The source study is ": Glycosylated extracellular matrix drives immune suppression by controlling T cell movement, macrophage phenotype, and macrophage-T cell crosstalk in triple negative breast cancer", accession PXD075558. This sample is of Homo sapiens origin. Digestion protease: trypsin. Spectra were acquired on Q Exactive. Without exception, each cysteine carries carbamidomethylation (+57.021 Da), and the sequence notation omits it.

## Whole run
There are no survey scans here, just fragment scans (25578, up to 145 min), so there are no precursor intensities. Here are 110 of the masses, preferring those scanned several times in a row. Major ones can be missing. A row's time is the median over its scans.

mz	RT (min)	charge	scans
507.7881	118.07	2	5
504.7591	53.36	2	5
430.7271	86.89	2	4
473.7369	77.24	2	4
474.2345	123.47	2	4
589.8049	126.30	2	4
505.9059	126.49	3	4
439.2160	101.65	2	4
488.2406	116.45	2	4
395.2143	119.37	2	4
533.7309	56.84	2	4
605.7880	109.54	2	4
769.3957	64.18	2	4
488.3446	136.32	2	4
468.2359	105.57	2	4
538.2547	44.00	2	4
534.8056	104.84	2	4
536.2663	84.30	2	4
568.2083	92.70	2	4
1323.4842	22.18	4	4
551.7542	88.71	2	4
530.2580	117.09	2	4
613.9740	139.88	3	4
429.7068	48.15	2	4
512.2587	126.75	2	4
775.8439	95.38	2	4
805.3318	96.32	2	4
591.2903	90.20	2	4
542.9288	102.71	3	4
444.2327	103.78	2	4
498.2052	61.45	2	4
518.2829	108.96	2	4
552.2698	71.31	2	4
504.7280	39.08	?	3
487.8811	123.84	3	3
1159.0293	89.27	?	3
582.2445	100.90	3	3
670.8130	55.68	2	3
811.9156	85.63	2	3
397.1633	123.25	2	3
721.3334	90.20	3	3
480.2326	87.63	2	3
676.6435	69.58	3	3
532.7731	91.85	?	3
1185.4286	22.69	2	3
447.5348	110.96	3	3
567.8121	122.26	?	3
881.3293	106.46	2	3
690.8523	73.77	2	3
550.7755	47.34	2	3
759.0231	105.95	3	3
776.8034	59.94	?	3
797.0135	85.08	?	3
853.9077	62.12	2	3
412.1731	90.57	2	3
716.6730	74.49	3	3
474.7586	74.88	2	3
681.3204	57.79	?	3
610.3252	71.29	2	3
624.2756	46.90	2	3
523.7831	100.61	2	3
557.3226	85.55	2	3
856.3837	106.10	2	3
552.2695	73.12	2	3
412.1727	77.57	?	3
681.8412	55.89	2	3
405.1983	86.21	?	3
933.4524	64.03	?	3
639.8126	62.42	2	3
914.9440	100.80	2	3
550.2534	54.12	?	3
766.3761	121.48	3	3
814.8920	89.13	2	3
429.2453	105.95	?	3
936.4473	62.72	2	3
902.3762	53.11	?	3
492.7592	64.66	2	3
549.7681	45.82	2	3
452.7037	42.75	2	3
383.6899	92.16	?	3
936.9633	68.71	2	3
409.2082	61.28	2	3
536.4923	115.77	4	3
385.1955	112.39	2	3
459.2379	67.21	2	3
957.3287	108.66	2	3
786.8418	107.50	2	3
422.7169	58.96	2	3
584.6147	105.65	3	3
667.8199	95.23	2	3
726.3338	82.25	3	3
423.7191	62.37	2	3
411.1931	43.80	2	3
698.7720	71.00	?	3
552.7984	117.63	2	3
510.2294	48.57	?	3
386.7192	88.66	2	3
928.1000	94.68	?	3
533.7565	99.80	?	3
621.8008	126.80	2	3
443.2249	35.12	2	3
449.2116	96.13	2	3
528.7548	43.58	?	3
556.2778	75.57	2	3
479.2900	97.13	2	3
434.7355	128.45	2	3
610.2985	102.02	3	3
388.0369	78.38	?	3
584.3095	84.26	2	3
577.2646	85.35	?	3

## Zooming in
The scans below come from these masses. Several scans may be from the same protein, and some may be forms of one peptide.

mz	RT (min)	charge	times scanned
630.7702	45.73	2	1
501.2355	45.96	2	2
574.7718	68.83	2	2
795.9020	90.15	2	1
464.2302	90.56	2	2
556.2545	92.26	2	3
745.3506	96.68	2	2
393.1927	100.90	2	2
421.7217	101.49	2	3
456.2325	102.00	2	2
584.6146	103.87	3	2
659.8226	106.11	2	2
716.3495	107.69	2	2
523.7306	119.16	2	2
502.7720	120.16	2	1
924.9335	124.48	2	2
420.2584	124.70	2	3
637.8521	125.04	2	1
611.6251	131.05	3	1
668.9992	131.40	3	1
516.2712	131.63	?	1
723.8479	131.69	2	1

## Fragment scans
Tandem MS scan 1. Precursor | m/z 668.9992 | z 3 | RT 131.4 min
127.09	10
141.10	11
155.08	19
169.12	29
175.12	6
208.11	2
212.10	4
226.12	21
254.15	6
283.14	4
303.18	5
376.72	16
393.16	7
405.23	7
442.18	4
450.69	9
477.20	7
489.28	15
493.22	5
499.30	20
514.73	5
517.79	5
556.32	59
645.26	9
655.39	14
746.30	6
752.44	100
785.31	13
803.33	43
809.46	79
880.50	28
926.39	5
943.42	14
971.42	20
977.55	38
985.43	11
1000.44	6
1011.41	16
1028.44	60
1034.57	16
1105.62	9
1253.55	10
Labelled peaks: {"127.09": "int. GP-CO", "155.08": "int. GP", "175.12": "y1", "226.12": "int. GPA", "254.15": "int. GPV", "283.14": "int. GPAG", "303.18": "y3", "376.72": "y8^2+", "393.16": "b8-H2O^2+", "405.23": "y9^2+", "442.18": "b9-NH3^2+", "450.69": "b9^2+", "477.20": "b10-H2O^2+", "489.28": "y11^2+", "499.30": "y5", "514.73": "b11^2+", "517.79": "y12^2+", "556.32": "y6", "645.26": "b6", "655.39": "y7", "746.30": "b7", "752.44": "y8", "785.31": "b8-H2O", "803.33": "b8", "809.46": "y9", "880.50": "y10", "943.42": "a10", "971.42": "b10", "977.55": "y11", "1000.44": "a11", "1011.41": "b11-NH3", "1028.44": "b11", "1034.57": "y12", "1105.62": "y13", "1253.55": "b14"}
Assignment: (+43.01)-SGDRGETGPAGPAGPVGPVGAR
Reliability: 85%
Not ruled out: something else (confidence 15%)

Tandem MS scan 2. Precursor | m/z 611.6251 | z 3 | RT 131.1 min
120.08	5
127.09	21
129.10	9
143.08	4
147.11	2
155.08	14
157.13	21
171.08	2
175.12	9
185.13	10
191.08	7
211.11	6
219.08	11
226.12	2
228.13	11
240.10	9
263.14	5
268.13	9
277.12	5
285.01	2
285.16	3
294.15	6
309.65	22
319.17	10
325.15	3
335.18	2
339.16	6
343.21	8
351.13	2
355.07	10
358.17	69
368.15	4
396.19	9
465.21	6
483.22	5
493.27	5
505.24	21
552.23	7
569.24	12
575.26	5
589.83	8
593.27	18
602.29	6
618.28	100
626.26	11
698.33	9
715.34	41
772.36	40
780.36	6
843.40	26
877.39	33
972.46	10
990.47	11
Labelled peaks: {"127.09": "a2", "143.08": "int. P(+15.99)G-CO", "155.08": "b2", "157.13": "int. LA-CO", "171.08": "int. P(+15.99)G", "175.12": "y1", "185.13": "int. LA", "211.11": "int. PP(+15.99)", "226.12": "int. AGP", "268.13": "b3", "309.65": "y6^2+", "319.17": "y3", "325.15": "b4", "339.16": "int. AGPP(+15.99)", "358.17": "y7^2+", "505.24": "y5", "569.24": "b6", "618.28": "y6", "626.26": "b7", "715.34": "y7", "772.36": "y8", "843.40": "y9", "877.39": "b10", "972.46": "b11-H2O", "990.47": "b11"}
Assignment: GPP(+15.99)GPM(+15.99)GPPGLAGPP(+15.99)GESGR
Reliability: 35%
Not ruled out: GPP(+15.99)GP(+15.99)MGPPGLAGPP(+15.99)GESGR (confidence 30%); something else (confidence 35%)
The fragments leave the site open.

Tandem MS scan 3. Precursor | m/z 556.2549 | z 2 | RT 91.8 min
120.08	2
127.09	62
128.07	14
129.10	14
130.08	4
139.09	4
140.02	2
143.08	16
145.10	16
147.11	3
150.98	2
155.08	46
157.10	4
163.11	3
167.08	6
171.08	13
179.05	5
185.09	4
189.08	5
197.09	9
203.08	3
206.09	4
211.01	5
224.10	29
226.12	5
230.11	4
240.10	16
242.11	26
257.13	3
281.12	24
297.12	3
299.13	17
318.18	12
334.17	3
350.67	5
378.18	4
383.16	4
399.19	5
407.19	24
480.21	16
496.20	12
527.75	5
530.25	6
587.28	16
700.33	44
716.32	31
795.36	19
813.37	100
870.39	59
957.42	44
Labelled peaks: {"127.09": "a2", "129.10": "y1-H2O", "130.08": "y1-NH3", "143.08": "int. GP(+15.99)-CO", "147.11": "y1", "155.08": "b2", "157.10": "int. PS-CO", "167.08": "int. PS-H2O", "171.08": "int. GP(+15.99)", "185.09": "int. PS", "224.10": "b3-H2O", "242.11": "b3", "281.12": "b4-H2O", "299.13": "b4", "318.18": "y3", "350.67": "y7^2+", "383.16": "int. P(+15.99)GPD", "407.19": "y8^2+", "496.20": "int. P(+15.99)P(+15.99)GPD", "527.75": "y11^2+", "530.25": "y5", "587.28": "y6", "700.33": "y7", "795.36": "y8-H2O", "813.37": "y8", "870.39": "y9", "957.42": "y10"}
Assignment: GPSGP(+15.99)P(+15.99)GPDGNK
Reliability: 90%
Not ruled out: none close

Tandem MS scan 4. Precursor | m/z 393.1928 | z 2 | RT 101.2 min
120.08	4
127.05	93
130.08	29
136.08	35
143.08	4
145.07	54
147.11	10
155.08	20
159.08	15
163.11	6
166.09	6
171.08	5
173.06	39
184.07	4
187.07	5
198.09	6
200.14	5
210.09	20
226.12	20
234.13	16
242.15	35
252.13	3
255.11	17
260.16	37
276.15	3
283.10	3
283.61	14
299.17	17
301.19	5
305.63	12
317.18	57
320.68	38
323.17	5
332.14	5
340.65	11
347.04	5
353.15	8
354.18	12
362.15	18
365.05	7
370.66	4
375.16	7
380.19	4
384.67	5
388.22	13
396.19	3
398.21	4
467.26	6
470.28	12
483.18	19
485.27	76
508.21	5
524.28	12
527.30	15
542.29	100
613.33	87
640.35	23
Labelled peaks: {"147.11": "y1", "173.06": "b2", "226.12": "int. AGP", "242.15": "y2-H2O", "260.16": "y2", "283.10": "b4-H2O", "299.17": "y3-H2O", "317.18": "y3", "388.22": "y4", "485.27": "y5", "508.21": "b7-H2O", "542.29": "y6", "613.33": "y7"}
Assignment: GDAGPAGP(+15.99)K
Reliability: 75%
Not ruled out: something else (confidence 25%)

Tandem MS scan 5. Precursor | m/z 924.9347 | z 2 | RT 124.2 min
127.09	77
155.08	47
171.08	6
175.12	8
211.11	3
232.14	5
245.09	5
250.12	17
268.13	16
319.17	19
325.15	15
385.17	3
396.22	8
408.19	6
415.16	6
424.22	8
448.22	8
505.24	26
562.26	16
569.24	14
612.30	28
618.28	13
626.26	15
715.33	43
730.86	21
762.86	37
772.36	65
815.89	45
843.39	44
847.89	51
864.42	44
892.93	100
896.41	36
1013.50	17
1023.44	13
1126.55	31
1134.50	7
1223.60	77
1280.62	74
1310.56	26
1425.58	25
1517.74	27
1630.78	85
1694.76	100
Labelled peaks: {"127.09": "a2", "155.08": "b2", "171.08": "int. P(+15.99)G", "175.12": "y1", "211.11": "int. PP(+15.99)", "232.14": "y2", "245.09": "int. PM(+15.99)", "250.12": "b3-H2O", "268.13": "b3", "319.17": "y3", "325.15": "b4", "415.16": "int. P(+15.99)GPM(+15.99)", "448.22": "y4", "505.24": "y5", "562.26": "b7-CH4SO", "569.24": "b6", "612.30": "y13^2+", "618.28": "y6", "626.26": "b7", "715.33": "y7", "730.86": "y16-CH4SO^2+", "762.86": "y16^2+", "772.36": "y8", "815.89": "y18-CH4SO^2+", "843.39": "y9", "847.89": "y18^2+", "864.42": "y19-CH4SO^2+", "892.93": "p-CH4SO^2+", "896.41": "y19^2+", "1013.50": "y11", "1126.55": "y12", "1223.60": "y13", "1280.62": "y14", "1630.78": "y18-CH4SO"}
Assignment: GPP(+15.99)GPM(+15.99)GPP(+15.99)GLAGPP(+15.99)GESGR
Reliability: 50%
Not ruled out: GPP(+15.99)GP(+15.99)MGPP(+15.99)GLAGPP(+15.99)GESGR (confidence 35%)
The fragments leave the site open.

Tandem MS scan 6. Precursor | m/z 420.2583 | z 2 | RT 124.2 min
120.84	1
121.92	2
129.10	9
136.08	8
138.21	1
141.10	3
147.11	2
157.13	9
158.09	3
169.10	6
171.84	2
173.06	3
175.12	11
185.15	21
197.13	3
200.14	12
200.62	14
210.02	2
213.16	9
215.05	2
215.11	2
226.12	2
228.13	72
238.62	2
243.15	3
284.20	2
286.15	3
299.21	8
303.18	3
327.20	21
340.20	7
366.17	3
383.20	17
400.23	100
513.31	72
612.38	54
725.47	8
Labelled peaks: {"141.10": "int. AP-CO", "158.09": "y1-NH3", "169.10": "int. AP", "175.12": "y1", "200.14": "a2", "200.62": "y4^2+", "213.16": "int. LV", "226.12": "int. GAP", "228.13": "b2", "299.21": "a3", "327.20": "b3", "383.20": "y4-NH3", "400.23": "y4", "513.31": "y5", "612.38": "y6", "725.47": "y7"}
Assignment: NLVLGAPR
Reliability: 99%
Not ruled out: none close

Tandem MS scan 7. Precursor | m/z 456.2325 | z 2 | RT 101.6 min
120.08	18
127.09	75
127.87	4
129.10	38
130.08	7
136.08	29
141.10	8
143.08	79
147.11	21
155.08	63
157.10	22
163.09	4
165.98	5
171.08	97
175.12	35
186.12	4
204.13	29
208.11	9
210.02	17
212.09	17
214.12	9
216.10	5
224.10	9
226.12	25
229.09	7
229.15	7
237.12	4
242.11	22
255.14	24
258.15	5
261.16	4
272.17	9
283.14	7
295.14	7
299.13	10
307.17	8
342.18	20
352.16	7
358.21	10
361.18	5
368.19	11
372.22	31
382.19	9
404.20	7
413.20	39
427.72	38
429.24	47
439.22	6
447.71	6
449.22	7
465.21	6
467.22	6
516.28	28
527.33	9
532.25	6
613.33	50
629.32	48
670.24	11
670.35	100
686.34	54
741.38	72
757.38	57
Labelled peaks: {"127.09": "int. GP-CO", "129.10": "y1-H2O", "130.08": "y1-NH3", "143.08": "a2", "147.11": "y1", "155.08": "int. GP", "171.08": "b2", "186.12": "y2-H2O", "204.13": "y2", "214.12": "a3", "224.10": "b3-H2O", "226.12": "int. AGP", "242.11": "b3", "258.15": "y3-NH3", "283.14": "int. GPAG", "299.13": "b4", "307.17": "y7^2+", "372.22": "y4", "427.72": "y10^2+", "429.24": "y5", "447.71": "p-NH3^2+", "465.21": "b6-H2O", "467.22": "int. PSGPAG", "516.28": "y6", "613.33": "y7", "670.35": "y8", "741.38": "y9"}
Assignment: GP(+15.99)AGPSGPAGK
Reliability: 50%
Not ruled out: GPAGP(+15.99)SGPAGK (confidence 25%); something else (confidence 25%)
The fragments leave the site open.

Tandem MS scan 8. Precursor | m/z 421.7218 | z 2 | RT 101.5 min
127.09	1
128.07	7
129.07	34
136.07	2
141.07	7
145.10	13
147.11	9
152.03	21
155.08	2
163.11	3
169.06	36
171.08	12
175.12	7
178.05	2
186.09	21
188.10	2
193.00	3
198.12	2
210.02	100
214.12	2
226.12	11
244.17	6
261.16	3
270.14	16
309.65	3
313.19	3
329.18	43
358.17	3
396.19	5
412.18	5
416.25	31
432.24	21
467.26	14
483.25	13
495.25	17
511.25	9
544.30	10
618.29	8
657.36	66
Labelled peaks: {"147.11": "y1", "169.06": "b2-NH3", "186.09": "b2", "270.14": "int. P(+15.99)GV", "329.18": "y7^2+", "412.18": "int. P(+15.99)GAP(+15.99)G", "416.25": "y4", "511.25": "int. P(+15.99)GAP(+15.99)GV", "544.30": "y6", "657.36": "y7"}
Assignment: GQP(+15.99)GAP(+15.99)GVK
Reliability: 60%
Not ruled out: something else (confidence 40%)

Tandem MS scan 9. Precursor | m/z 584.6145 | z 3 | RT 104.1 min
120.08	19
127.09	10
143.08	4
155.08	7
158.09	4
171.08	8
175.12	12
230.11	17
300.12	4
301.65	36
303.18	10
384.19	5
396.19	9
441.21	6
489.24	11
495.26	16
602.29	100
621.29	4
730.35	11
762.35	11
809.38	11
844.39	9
Labelled peaks: {"127.09": "a2", "143.08": "int. P(+15.99)G-CO", "155.08": "b2", "158.09": "y1-NH3", "171.08": "int. P(+15.99)G", "175.12": "y1", "300.12": "int. P(+15.99)GE", "301.65": "y6^2+", "303.18": "y3", "384.19": "int. P(+15.99)GVN", "396.19": "b5", "441.21": "int. P(+15.99)GVNG", "489.24": "y5", "495.26": "b6", "602.29": "y6", "621.29": "b8-H2O", "730.35": "y8", "809.38": "b10", "844.39": "y9"}
Assignment: GPP(+15.99)GAVGSP(+15.99)GVNGAP(+15.99)GEAGR
Reliability: 35%
Not ruled out: something else (confidence 65%)

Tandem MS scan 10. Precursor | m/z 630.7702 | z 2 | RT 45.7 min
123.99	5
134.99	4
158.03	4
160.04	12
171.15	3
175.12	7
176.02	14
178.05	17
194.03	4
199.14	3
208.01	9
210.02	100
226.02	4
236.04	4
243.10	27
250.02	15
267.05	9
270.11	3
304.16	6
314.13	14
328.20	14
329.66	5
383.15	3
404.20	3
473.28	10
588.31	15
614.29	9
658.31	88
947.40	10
Labelled peaks: {"175.12": "y1", "243.10": "b2", "270.11": "int. DPG", "304.16": "y2", "314.13": "b3", "329.66": "y6^2+", "383.15": "b4-H2O", "658.31": "y6", "947.40": "y9"}
Assignment: (+42.01)-AEASSDPGAEER
Reliability: 90%
Not ruled out: none close

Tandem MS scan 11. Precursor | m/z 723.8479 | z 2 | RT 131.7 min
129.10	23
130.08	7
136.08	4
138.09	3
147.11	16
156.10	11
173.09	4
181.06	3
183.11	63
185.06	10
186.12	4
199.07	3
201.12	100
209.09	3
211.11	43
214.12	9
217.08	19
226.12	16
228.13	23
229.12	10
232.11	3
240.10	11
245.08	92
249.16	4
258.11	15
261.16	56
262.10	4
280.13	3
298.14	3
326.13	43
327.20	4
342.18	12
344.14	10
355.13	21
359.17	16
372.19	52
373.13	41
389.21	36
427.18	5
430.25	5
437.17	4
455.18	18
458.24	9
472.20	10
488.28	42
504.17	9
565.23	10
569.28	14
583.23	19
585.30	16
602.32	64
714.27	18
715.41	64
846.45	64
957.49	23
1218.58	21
Labelled peaks: {"129.10": "y1-H2O", "147.11": "y1", "186.12": "int. NV-CO", "201.12": "a2", "211.11": "b2-H2O", "214.12": "int. NV", "217.08": "int. DE-CO", "228.13": "int. LN", "229.12": "b2", "240.10": "int. EQ-H2O", "245.08": "int. DE", "258.11": "int. EQ", "261.16": "y2", "326.13": "b3-H2O", "327.20": "int. LNV", "342.18": "int. NVQ", "344.14": "b3", "355.13": "int. DEQ-H2O", "359.17": "int. MLN", "372.19": "y3-NH3", "373.13": "int. DEQ", "389.21": "y3", "455.18": "b4-H2O", "458.24": "int. MLNV", "472.20": "int. VDEQ", "488.28": "y4", "504.17": "int. DEQM", "583.23": "b5-H2O", "602.32": "y5", "714.27": "b6-H2O", "715.41": "y6", "846.45": "y7", "957.49": "y8-NH3", "1218.58": "y10"}
Assignment: EVDEQMLNVQNK
Reliability: 99%
Not ruled out: none close

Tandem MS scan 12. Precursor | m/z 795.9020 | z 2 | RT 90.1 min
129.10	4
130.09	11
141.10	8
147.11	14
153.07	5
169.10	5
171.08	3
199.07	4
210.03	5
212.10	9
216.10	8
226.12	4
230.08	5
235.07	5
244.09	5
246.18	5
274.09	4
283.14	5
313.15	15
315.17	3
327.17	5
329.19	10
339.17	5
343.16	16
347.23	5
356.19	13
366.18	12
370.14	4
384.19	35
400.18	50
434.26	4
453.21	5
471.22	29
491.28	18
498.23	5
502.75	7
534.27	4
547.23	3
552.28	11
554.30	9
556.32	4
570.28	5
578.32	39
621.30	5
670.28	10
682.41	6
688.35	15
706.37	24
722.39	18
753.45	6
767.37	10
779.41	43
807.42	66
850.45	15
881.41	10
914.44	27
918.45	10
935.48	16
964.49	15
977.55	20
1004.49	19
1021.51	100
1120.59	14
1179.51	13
Labelled peaks: {"141.10": "int. PA-CO", "169.10": "int. PA", "226.12": "int. AGP", "230.08": "b2", "283.14": "int. GPAG", "315.17": "a3", "329.19": "y3", "343.16": "b3", "400.18": "b4", "453.21": "b5-H2O", "471.22": "b5", "502.75": "y12-NH3^2+", "552.28": "b6-H2O", "554.30": "y6", "570.28": "b6", "722.39": "y8", "779.41": "y9", "850.45": "y10", "964.49": "y11", "1004.49": "y12-NH3", "1021.51": "y12", "1120.59": "y13"}
Assignment: (+43.01)-GEIGAVGNAGPAGPAGPR
Reliability: 80%
Not ruled out: something else (confidence 20%)

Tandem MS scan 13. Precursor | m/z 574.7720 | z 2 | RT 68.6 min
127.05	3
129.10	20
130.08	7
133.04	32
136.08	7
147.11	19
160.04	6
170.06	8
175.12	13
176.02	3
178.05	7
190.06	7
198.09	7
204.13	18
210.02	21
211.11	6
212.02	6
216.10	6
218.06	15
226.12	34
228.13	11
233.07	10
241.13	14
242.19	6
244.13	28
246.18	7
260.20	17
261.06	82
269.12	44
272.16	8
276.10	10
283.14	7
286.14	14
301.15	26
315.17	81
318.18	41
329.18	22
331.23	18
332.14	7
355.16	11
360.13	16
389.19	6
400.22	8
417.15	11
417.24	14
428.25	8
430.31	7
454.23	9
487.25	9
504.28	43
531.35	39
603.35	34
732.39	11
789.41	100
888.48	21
Labelled peaks: {"129.10": "y1-H2O", "130.08": "y1-NH3", "133.04": "immonium C(cam)", "147.11": "y1", "204.13": "y2", "233.07": "a2", "244.13": "y5-NH3^2+", "261.06": "b2", "286.14": "int. VGE", "301.15": "y3-NH3", "318.18": "y3", "332.14": "a3", "360.13": "b3", "400.22": "y4-NH3", "417.15": "b4", "417.24": "y4", "487.25": "y5-NH3", "504.28": "y5", "603.35": "y6", "732.39": "y7", "789.41": "y8", "888.48": "y9"}
Assignment: (+43.01)-GCVGEVSVNGK
Reliability: 90%
Not ruled out: none close

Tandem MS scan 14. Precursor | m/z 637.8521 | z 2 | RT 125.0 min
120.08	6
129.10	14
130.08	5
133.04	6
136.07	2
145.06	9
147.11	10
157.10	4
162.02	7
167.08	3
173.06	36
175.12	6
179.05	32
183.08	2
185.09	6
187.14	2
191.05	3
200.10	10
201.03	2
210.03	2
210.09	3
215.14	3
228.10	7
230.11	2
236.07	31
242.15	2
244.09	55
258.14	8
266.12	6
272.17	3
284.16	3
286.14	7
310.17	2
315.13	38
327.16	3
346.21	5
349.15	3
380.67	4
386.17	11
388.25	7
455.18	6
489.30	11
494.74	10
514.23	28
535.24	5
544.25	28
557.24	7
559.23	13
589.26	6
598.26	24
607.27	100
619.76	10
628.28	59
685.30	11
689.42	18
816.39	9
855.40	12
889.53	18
Labelled peaks: {"129.10": "y1-H2O", "130.08": "y1-NH3", "145.06": "a1", "147.11": "y1", "173.06": "b1", "230.11": "int. AAS", "244.09": "b2", "258.14": "y2-NH3", "315.13": "b3", "386.17": "b4", "388.25": "y3", "455.18": "b5-H2O", "489.30": "y4", "689.42": "y6", "889.53": "y8"}
Assignment: (+43.01)-EAAASLSLTLQK
Reliability: 90%
Not ruled out: none close

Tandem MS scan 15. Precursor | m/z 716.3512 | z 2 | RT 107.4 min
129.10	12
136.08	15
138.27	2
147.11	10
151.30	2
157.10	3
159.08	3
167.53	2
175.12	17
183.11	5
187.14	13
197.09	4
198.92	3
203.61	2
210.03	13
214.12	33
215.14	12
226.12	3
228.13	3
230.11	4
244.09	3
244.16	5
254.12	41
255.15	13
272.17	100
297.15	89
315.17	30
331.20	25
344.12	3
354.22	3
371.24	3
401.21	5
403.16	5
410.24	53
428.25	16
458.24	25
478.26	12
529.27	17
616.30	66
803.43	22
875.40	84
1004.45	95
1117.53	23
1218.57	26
Labelled peaks: {"159.08": "int. SA", "175.12": "y1", "187.14": "int. TL-CO", "214.12": "b2", "215.14": "int. TL", "255.15": "y2-NH3", "272.17": "y2", "297.15": "b3-H2O", "315.17": "b3", "401.21": "y3", "403.16": "int. LEC", "410.24": "b4-H2O", "428.25": "b4", "458.24": "y4", "529.27": "y5", "616.30": "y6", "875.40": "y8", "1004.45": "y9", "1117.53": "y10", "1218.57": "y11"}
Assignment: (+43.01)-AVTLECVSAGEPR
Reliability: 85%
Not ruled out: something else (confidence 15%)

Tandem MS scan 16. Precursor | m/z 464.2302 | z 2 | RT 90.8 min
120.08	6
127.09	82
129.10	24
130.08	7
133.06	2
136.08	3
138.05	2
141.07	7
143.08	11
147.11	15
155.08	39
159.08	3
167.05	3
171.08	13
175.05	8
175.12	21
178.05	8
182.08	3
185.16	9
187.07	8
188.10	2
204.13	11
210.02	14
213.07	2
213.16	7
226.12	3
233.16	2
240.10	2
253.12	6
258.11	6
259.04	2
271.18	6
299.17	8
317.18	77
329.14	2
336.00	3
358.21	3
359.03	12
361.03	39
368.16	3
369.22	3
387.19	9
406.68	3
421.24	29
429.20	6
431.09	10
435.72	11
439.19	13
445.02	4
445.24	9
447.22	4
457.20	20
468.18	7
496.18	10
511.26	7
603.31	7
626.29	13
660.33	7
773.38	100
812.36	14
Labelled peaks: {"127.09": "a2", "130.08": "y1-NH3", "141.07": "int. SA-H2O", "143.08": "int. P(+15.99)G-CO", "147.11": "y1", "155.08": "b2", "159.08": "int. SA", "171.08": "int. P(+15.99)G", "204.13": "y2", "240.10": "int. P(+15.99)GS-H2O", "258.11": "int. P(+15.99)GS", "299.17": "y3-H2O", "317.18": "y3", "329.14": "int. P(+15.99)GSA", "387.19": "y9^2+", "435.72": "y10^2+", "445.24": "y5", "457.20": "int. P(+15.99)GSAGA", "603.31": "y7", "660.33": "y8", "773.38": "y9"}
Assignment: GPP(+15.99)GSAGAP(+15.99)GK
Reliability: 90%
Not ruled out: none close

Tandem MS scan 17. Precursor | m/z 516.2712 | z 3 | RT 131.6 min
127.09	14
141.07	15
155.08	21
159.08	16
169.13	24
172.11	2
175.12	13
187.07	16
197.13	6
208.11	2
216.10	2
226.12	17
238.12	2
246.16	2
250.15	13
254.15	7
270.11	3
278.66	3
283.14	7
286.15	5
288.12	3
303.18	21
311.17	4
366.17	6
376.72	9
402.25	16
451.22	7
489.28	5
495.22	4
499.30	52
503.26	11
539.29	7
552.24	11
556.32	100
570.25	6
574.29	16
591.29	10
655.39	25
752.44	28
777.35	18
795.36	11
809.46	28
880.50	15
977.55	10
Against scan 1, this peptide measures about 458.18 Da lighter. The peaks in common include that scan's y6, y7, y8, y8^2+, y9, y10, y11 and y11^2+. Moved by the same mass: scan 1's b6 to 187.07 (b2 here), b7 to 288.12 (b3 here), b11 to 570.25 (b7 here), b14 to 795.36 (b10 here).
Labelled peaks: {"127.09": "int. GP-CO", "155.08": "int. GP", "159.08": "a2", "169.13": "int. PV-CO", "175.12": "y1", "187.07": "b2", "197.13": "int. PV", "246.16": "y2", "250.15": "y5^2+", "254.15": "int. GPV", "270.11": "b3-H2O", "278.66": "y6^2+", "283.14": "int. GPAG", "286.15": "y3-NH3", "288.12": "b3", "303.18": "y3", "311.17": "int. GPVG", "376.72": "y8^2+", "402.25": "y4", "489.28": "y11^2+", "495.22": "b6-H2O", "499.30": "y5", "539.29": "y6-NH3", "552.24": "b7-H2O", "556.32": "y6", "570.25": "b7", "655.39": "y7", "752.44": "y8", "777.35": "b10-H2O", "795.36": "b10", "809.46": "y9", "880.50": "y10", "977.55": "y11"}
Assignment: GETGPAGPAGPVGPVGAR
Reliability: 99%
Not ruled out: none close

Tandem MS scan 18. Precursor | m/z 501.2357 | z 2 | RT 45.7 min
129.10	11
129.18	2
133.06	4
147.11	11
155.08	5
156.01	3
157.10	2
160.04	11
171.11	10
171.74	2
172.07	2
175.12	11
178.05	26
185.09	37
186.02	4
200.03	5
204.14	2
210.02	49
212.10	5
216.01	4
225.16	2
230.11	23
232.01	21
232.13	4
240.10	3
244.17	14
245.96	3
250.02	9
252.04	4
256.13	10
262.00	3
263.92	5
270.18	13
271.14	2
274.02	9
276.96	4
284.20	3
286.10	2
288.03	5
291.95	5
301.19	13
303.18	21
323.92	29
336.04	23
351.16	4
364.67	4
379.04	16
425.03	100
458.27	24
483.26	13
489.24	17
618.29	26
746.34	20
Labelled peaks: {"157.10": "a2", "175.12": "y1", "185.09": "b2", "256.13": "b3", "271.14": "int. AAQ", "303.18": "y3", "364.67": "y7-H2O^2+", "489.24": "y5", "618.29": "y6", "746.34": "y7"}
Assignment: (+42.01)-AAAQEADGAR
Reliability: 99%
Not ruled out: none close

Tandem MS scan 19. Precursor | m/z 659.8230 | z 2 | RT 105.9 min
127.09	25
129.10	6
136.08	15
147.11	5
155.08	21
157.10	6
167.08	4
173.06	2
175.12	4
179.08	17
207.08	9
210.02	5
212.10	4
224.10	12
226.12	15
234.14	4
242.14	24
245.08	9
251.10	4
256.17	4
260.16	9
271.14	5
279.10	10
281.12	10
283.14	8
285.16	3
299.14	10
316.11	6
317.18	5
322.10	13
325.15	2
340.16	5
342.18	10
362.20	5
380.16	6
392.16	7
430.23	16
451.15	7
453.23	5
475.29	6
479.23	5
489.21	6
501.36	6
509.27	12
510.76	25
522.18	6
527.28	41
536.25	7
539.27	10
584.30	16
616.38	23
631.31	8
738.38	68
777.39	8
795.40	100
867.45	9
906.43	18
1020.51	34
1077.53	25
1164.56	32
Labelled peaks: {"127.09": "a2", "129.10": "y1-H2O", "147.11": "y1", "155.08": "b2", "212.10": "int. GPG", "224.10": "b3-H2O", "226.12": "int. PQ", "260.16": "y2", "271.14": "a4", "281.12": "b4-H2O", "283.14": "int. GPQ", "299.14": "b4", "317.18": "y3", "325.15": "int. GGPP(+15.99)", "340.16": "int. GPQG", "430.23": "y4", "479.23": "int. PGGPP(+15.99)G", "510.76": "y11^2+", "527.28": "y5", "539.27": "y12^2+", "584.30": "y6", "631.31": "y14^2+", "738.38": "y8", "795.40": "y9", "906.43": "y10-NH3", "1020.51": "y11", "1077.53": "y12", "1164.56": "y13"}
Assignment: GPSGPQGPGGPP(+15.99)GP(+15.99)K
Reliability: 75%
Not ruled out: something else (confidence 25%)

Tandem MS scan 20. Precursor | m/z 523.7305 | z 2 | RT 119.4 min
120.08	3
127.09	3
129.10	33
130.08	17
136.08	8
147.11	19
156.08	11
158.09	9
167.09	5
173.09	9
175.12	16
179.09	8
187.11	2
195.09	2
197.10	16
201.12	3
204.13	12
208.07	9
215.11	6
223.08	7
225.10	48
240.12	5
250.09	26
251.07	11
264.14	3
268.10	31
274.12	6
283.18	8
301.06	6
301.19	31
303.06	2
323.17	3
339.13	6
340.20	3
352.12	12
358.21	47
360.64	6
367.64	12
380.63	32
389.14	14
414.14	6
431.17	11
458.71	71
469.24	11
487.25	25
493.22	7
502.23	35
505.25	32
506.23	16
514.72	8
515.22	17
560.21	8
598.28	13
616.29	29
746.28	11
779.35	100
Labelled peaks: {"129.10": "y1-H2O", "130.08": "y1-NH3", "136.08": "immonium Y", "147.11": "y1", "187.11": "y2-NH3", "204.13": "y2", "250.09": "b2-H2O", "268.10": "b2", "283.18": "y3-H2O", "301.19": "y3", "340.20": "y4-H2O", "358.21": "y4", "431.17": "b3", "458.71": "y8^2+", "469.24": "y5-H2O", "487.25": "y5", "514.72": "p-H2O^2+", "515.22": "p-NH3^2+", "560.21": "b4", "598.28": "y6-H2O", "616.29": "y6", "746.28": "b6", "779.35": "y7"}
Assignment: (+43.01)-SHYEEGPGK
Reliability: 90%
Not ruled out: none close

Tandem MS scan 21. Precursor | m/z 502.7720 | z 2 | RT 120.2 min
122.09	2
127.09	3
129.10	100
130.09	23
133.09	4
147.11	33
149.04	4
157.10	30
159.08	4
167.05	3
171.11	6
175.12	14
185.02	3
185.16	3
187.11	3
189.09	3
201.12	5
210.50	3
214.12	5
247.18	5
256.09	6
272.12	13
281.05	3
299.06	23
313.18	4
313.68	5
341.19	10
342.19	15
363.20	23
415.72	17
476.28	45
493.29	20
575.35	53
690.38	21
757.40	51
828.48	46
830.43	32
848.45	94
Labelled peaks: {"129.10": "a1", "157.10": "b1", "159.08": "int. GT", "175.12": "y1", "189.09": "int. ST", "201.12": "int. LS", "214.12": "b2", "363.20": "y3", "415.72": "y8-H2O^2+", "476.28": "y4", "575.35": "y5", "690.38": "y6", "848.45": "y8"}
Assignment: (+43.01)-IGTDVLSTR
Reliability: 90%
Not ruled out: none close

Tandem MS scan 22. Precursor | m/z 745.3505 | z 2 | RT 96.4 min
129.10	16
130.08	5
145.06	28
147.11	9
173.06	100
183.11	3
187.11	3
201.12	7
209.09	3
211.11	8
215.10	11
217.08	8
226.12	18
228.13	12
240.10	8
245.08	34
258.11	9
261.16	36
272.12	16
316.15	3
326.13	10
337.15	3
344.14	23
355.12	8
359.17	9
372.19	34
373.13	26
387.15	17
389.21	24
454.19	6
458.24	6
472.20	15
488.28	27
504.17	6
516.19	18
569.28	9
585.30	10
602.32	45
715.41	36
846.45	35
Against scan 11, this peptide measures about 43.01 Da heavier. Shared peaks include scan 11's y1, y2, y3, y4, y5, y6 and y7. Shifted by that mass: scan 11's b2 to 272.12, b3 to 387.15.
Labelled peaks: {"129.10": "y1-H2O", "130.08": "y1-NH3", "145.06": "a1", "147.11": "y1", "173.06": "b1", "187.11": "int. VD-CO", "215.10": "int. VD", "217.08": "int. DE-CO", "228.13": "int. LN", "240.10": "int. EQ-H2O", "245.08": "int. DE", "258.11": "int. EQ", "261.16": "y2", "272.12": "b2", "326.13": "int. VDE-H2O", "344.14": "int. VDE", "355.12": "int. DEQ-H2O", "359.17": "int. MLN", "372.19": "y3-NH3", "373.13": "int. DEQ", "387.15": "b3", "389.21": "y3", "458.24": "int. MLNV", "472.20": "int. VDEQ", "488.28": "y4", "504.17": "int. DEQM", "516.19": "b4", "585.30": "y5-NH3", "602.32": "y5", "715.41": "y6", "846.45": "y7"}
Assignment: (+43.01)-EVDEQMLNVQNK
Reliability: 90%
Not ruled out: none close

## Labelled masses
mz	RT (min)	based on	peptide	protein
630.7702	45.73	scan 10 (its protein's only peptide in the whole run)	(+42.01)-AEASSDPGAEER	LSP1 (rests on one peptide)
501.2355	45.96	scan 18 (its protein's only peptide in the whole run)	(+42.01)-AAAQEADGAR	CLPTM1 (rests on one peptide)
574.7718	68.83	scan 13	(+43.01)-GCVGEVSVNGK	HSPG2
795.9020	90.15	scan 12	(+43.01)-GEIGAVGNAGPAGPAGPR (uncertain)	COL1A2, if the peptide is right
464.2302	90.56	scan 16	GPP(+15.99)GSAGAP(+15.99)GK	COL1A1
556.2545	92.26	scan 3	GPSGP(+15.99)P(+15.99)GPDGNK	COL1A2
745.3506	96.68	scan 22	(+43.01)-EVDEQMLNVQNK	TUBB (or a close relative)
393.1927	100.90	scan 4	GDAGPAGP(+15.99)K (uncertain)	COL1A1, if the peptide is right
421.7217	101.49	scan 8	GQP(+15.99)GAP(+15.99)GVK (uncertain)	COL1A2, if the peptide is right
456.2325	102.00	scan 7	GP(+15.99)AGPSGPAGK (only a guess)	COL1A2, if the peptide is right
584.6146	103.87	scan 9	GPP(+15.99)GAVGSP(+15.99)GVNGAP(+15.99)GEAGR (only a guess)	COL1A2, if the peptide is right
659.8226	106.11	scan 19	GPSGPQGPGGPP(+15.99)GP(+15.99)K (uncertain)	COL1A1, if the peptide is right
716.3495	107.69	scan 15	(+43.01)-AVTLECVSAGEPR	HSPG2
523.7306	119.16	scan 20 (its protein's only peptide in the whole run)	(+43.01)-SHYEEGPGK	COX7C (rests on one peptide)
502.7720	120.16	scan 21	(+43.01)-IGTDVLSTR	CPA3
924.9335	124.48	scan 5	GPP(+15.99)GPM(+15.99)GPP(+15.99)GLAGPP(+15.99)GESGR (site uncertain)	COL1A1
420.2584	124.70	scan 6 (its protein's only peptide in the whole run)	NLVLGAPR	ITGAD (rests on one peptide)
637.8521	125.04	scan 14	(+43.01)-EAAASLSLTLQK	SUN2
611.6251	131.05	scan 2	GPP(+15.99)GPM(+15.99)GPPGLAGPP(+15.99)GESGR (only a guess)	COL1A1, if the peptide is right
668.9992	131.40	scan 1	(+43.01)-SGDRGETGPAGPAGPVGPVGAR	COL1A1
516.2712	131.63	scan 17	GETGPAGPAGPVGPVGAR	COL1A1
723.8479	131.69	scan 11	EVDEQMLNVQNK	TUBB (or a close relative)

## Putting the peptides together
- Scans 1, 5, 16 and 17: 4 peptides of Collagen alpha-1(I) chain (COL1A1, P02452). These scans cover residues 995-1014, 1063-1084 and 1142-1152 of its 1464 residues. Scans 2, 4 and 19 may belong here too.
- Scans 13 and 15: 2 peptides of Basement membrane-specific heparan sulfate proteoglycan core protein (HSPG2, P98160). These scans cover residues 3129-3141 and 4075-4085 of its 4391 residues.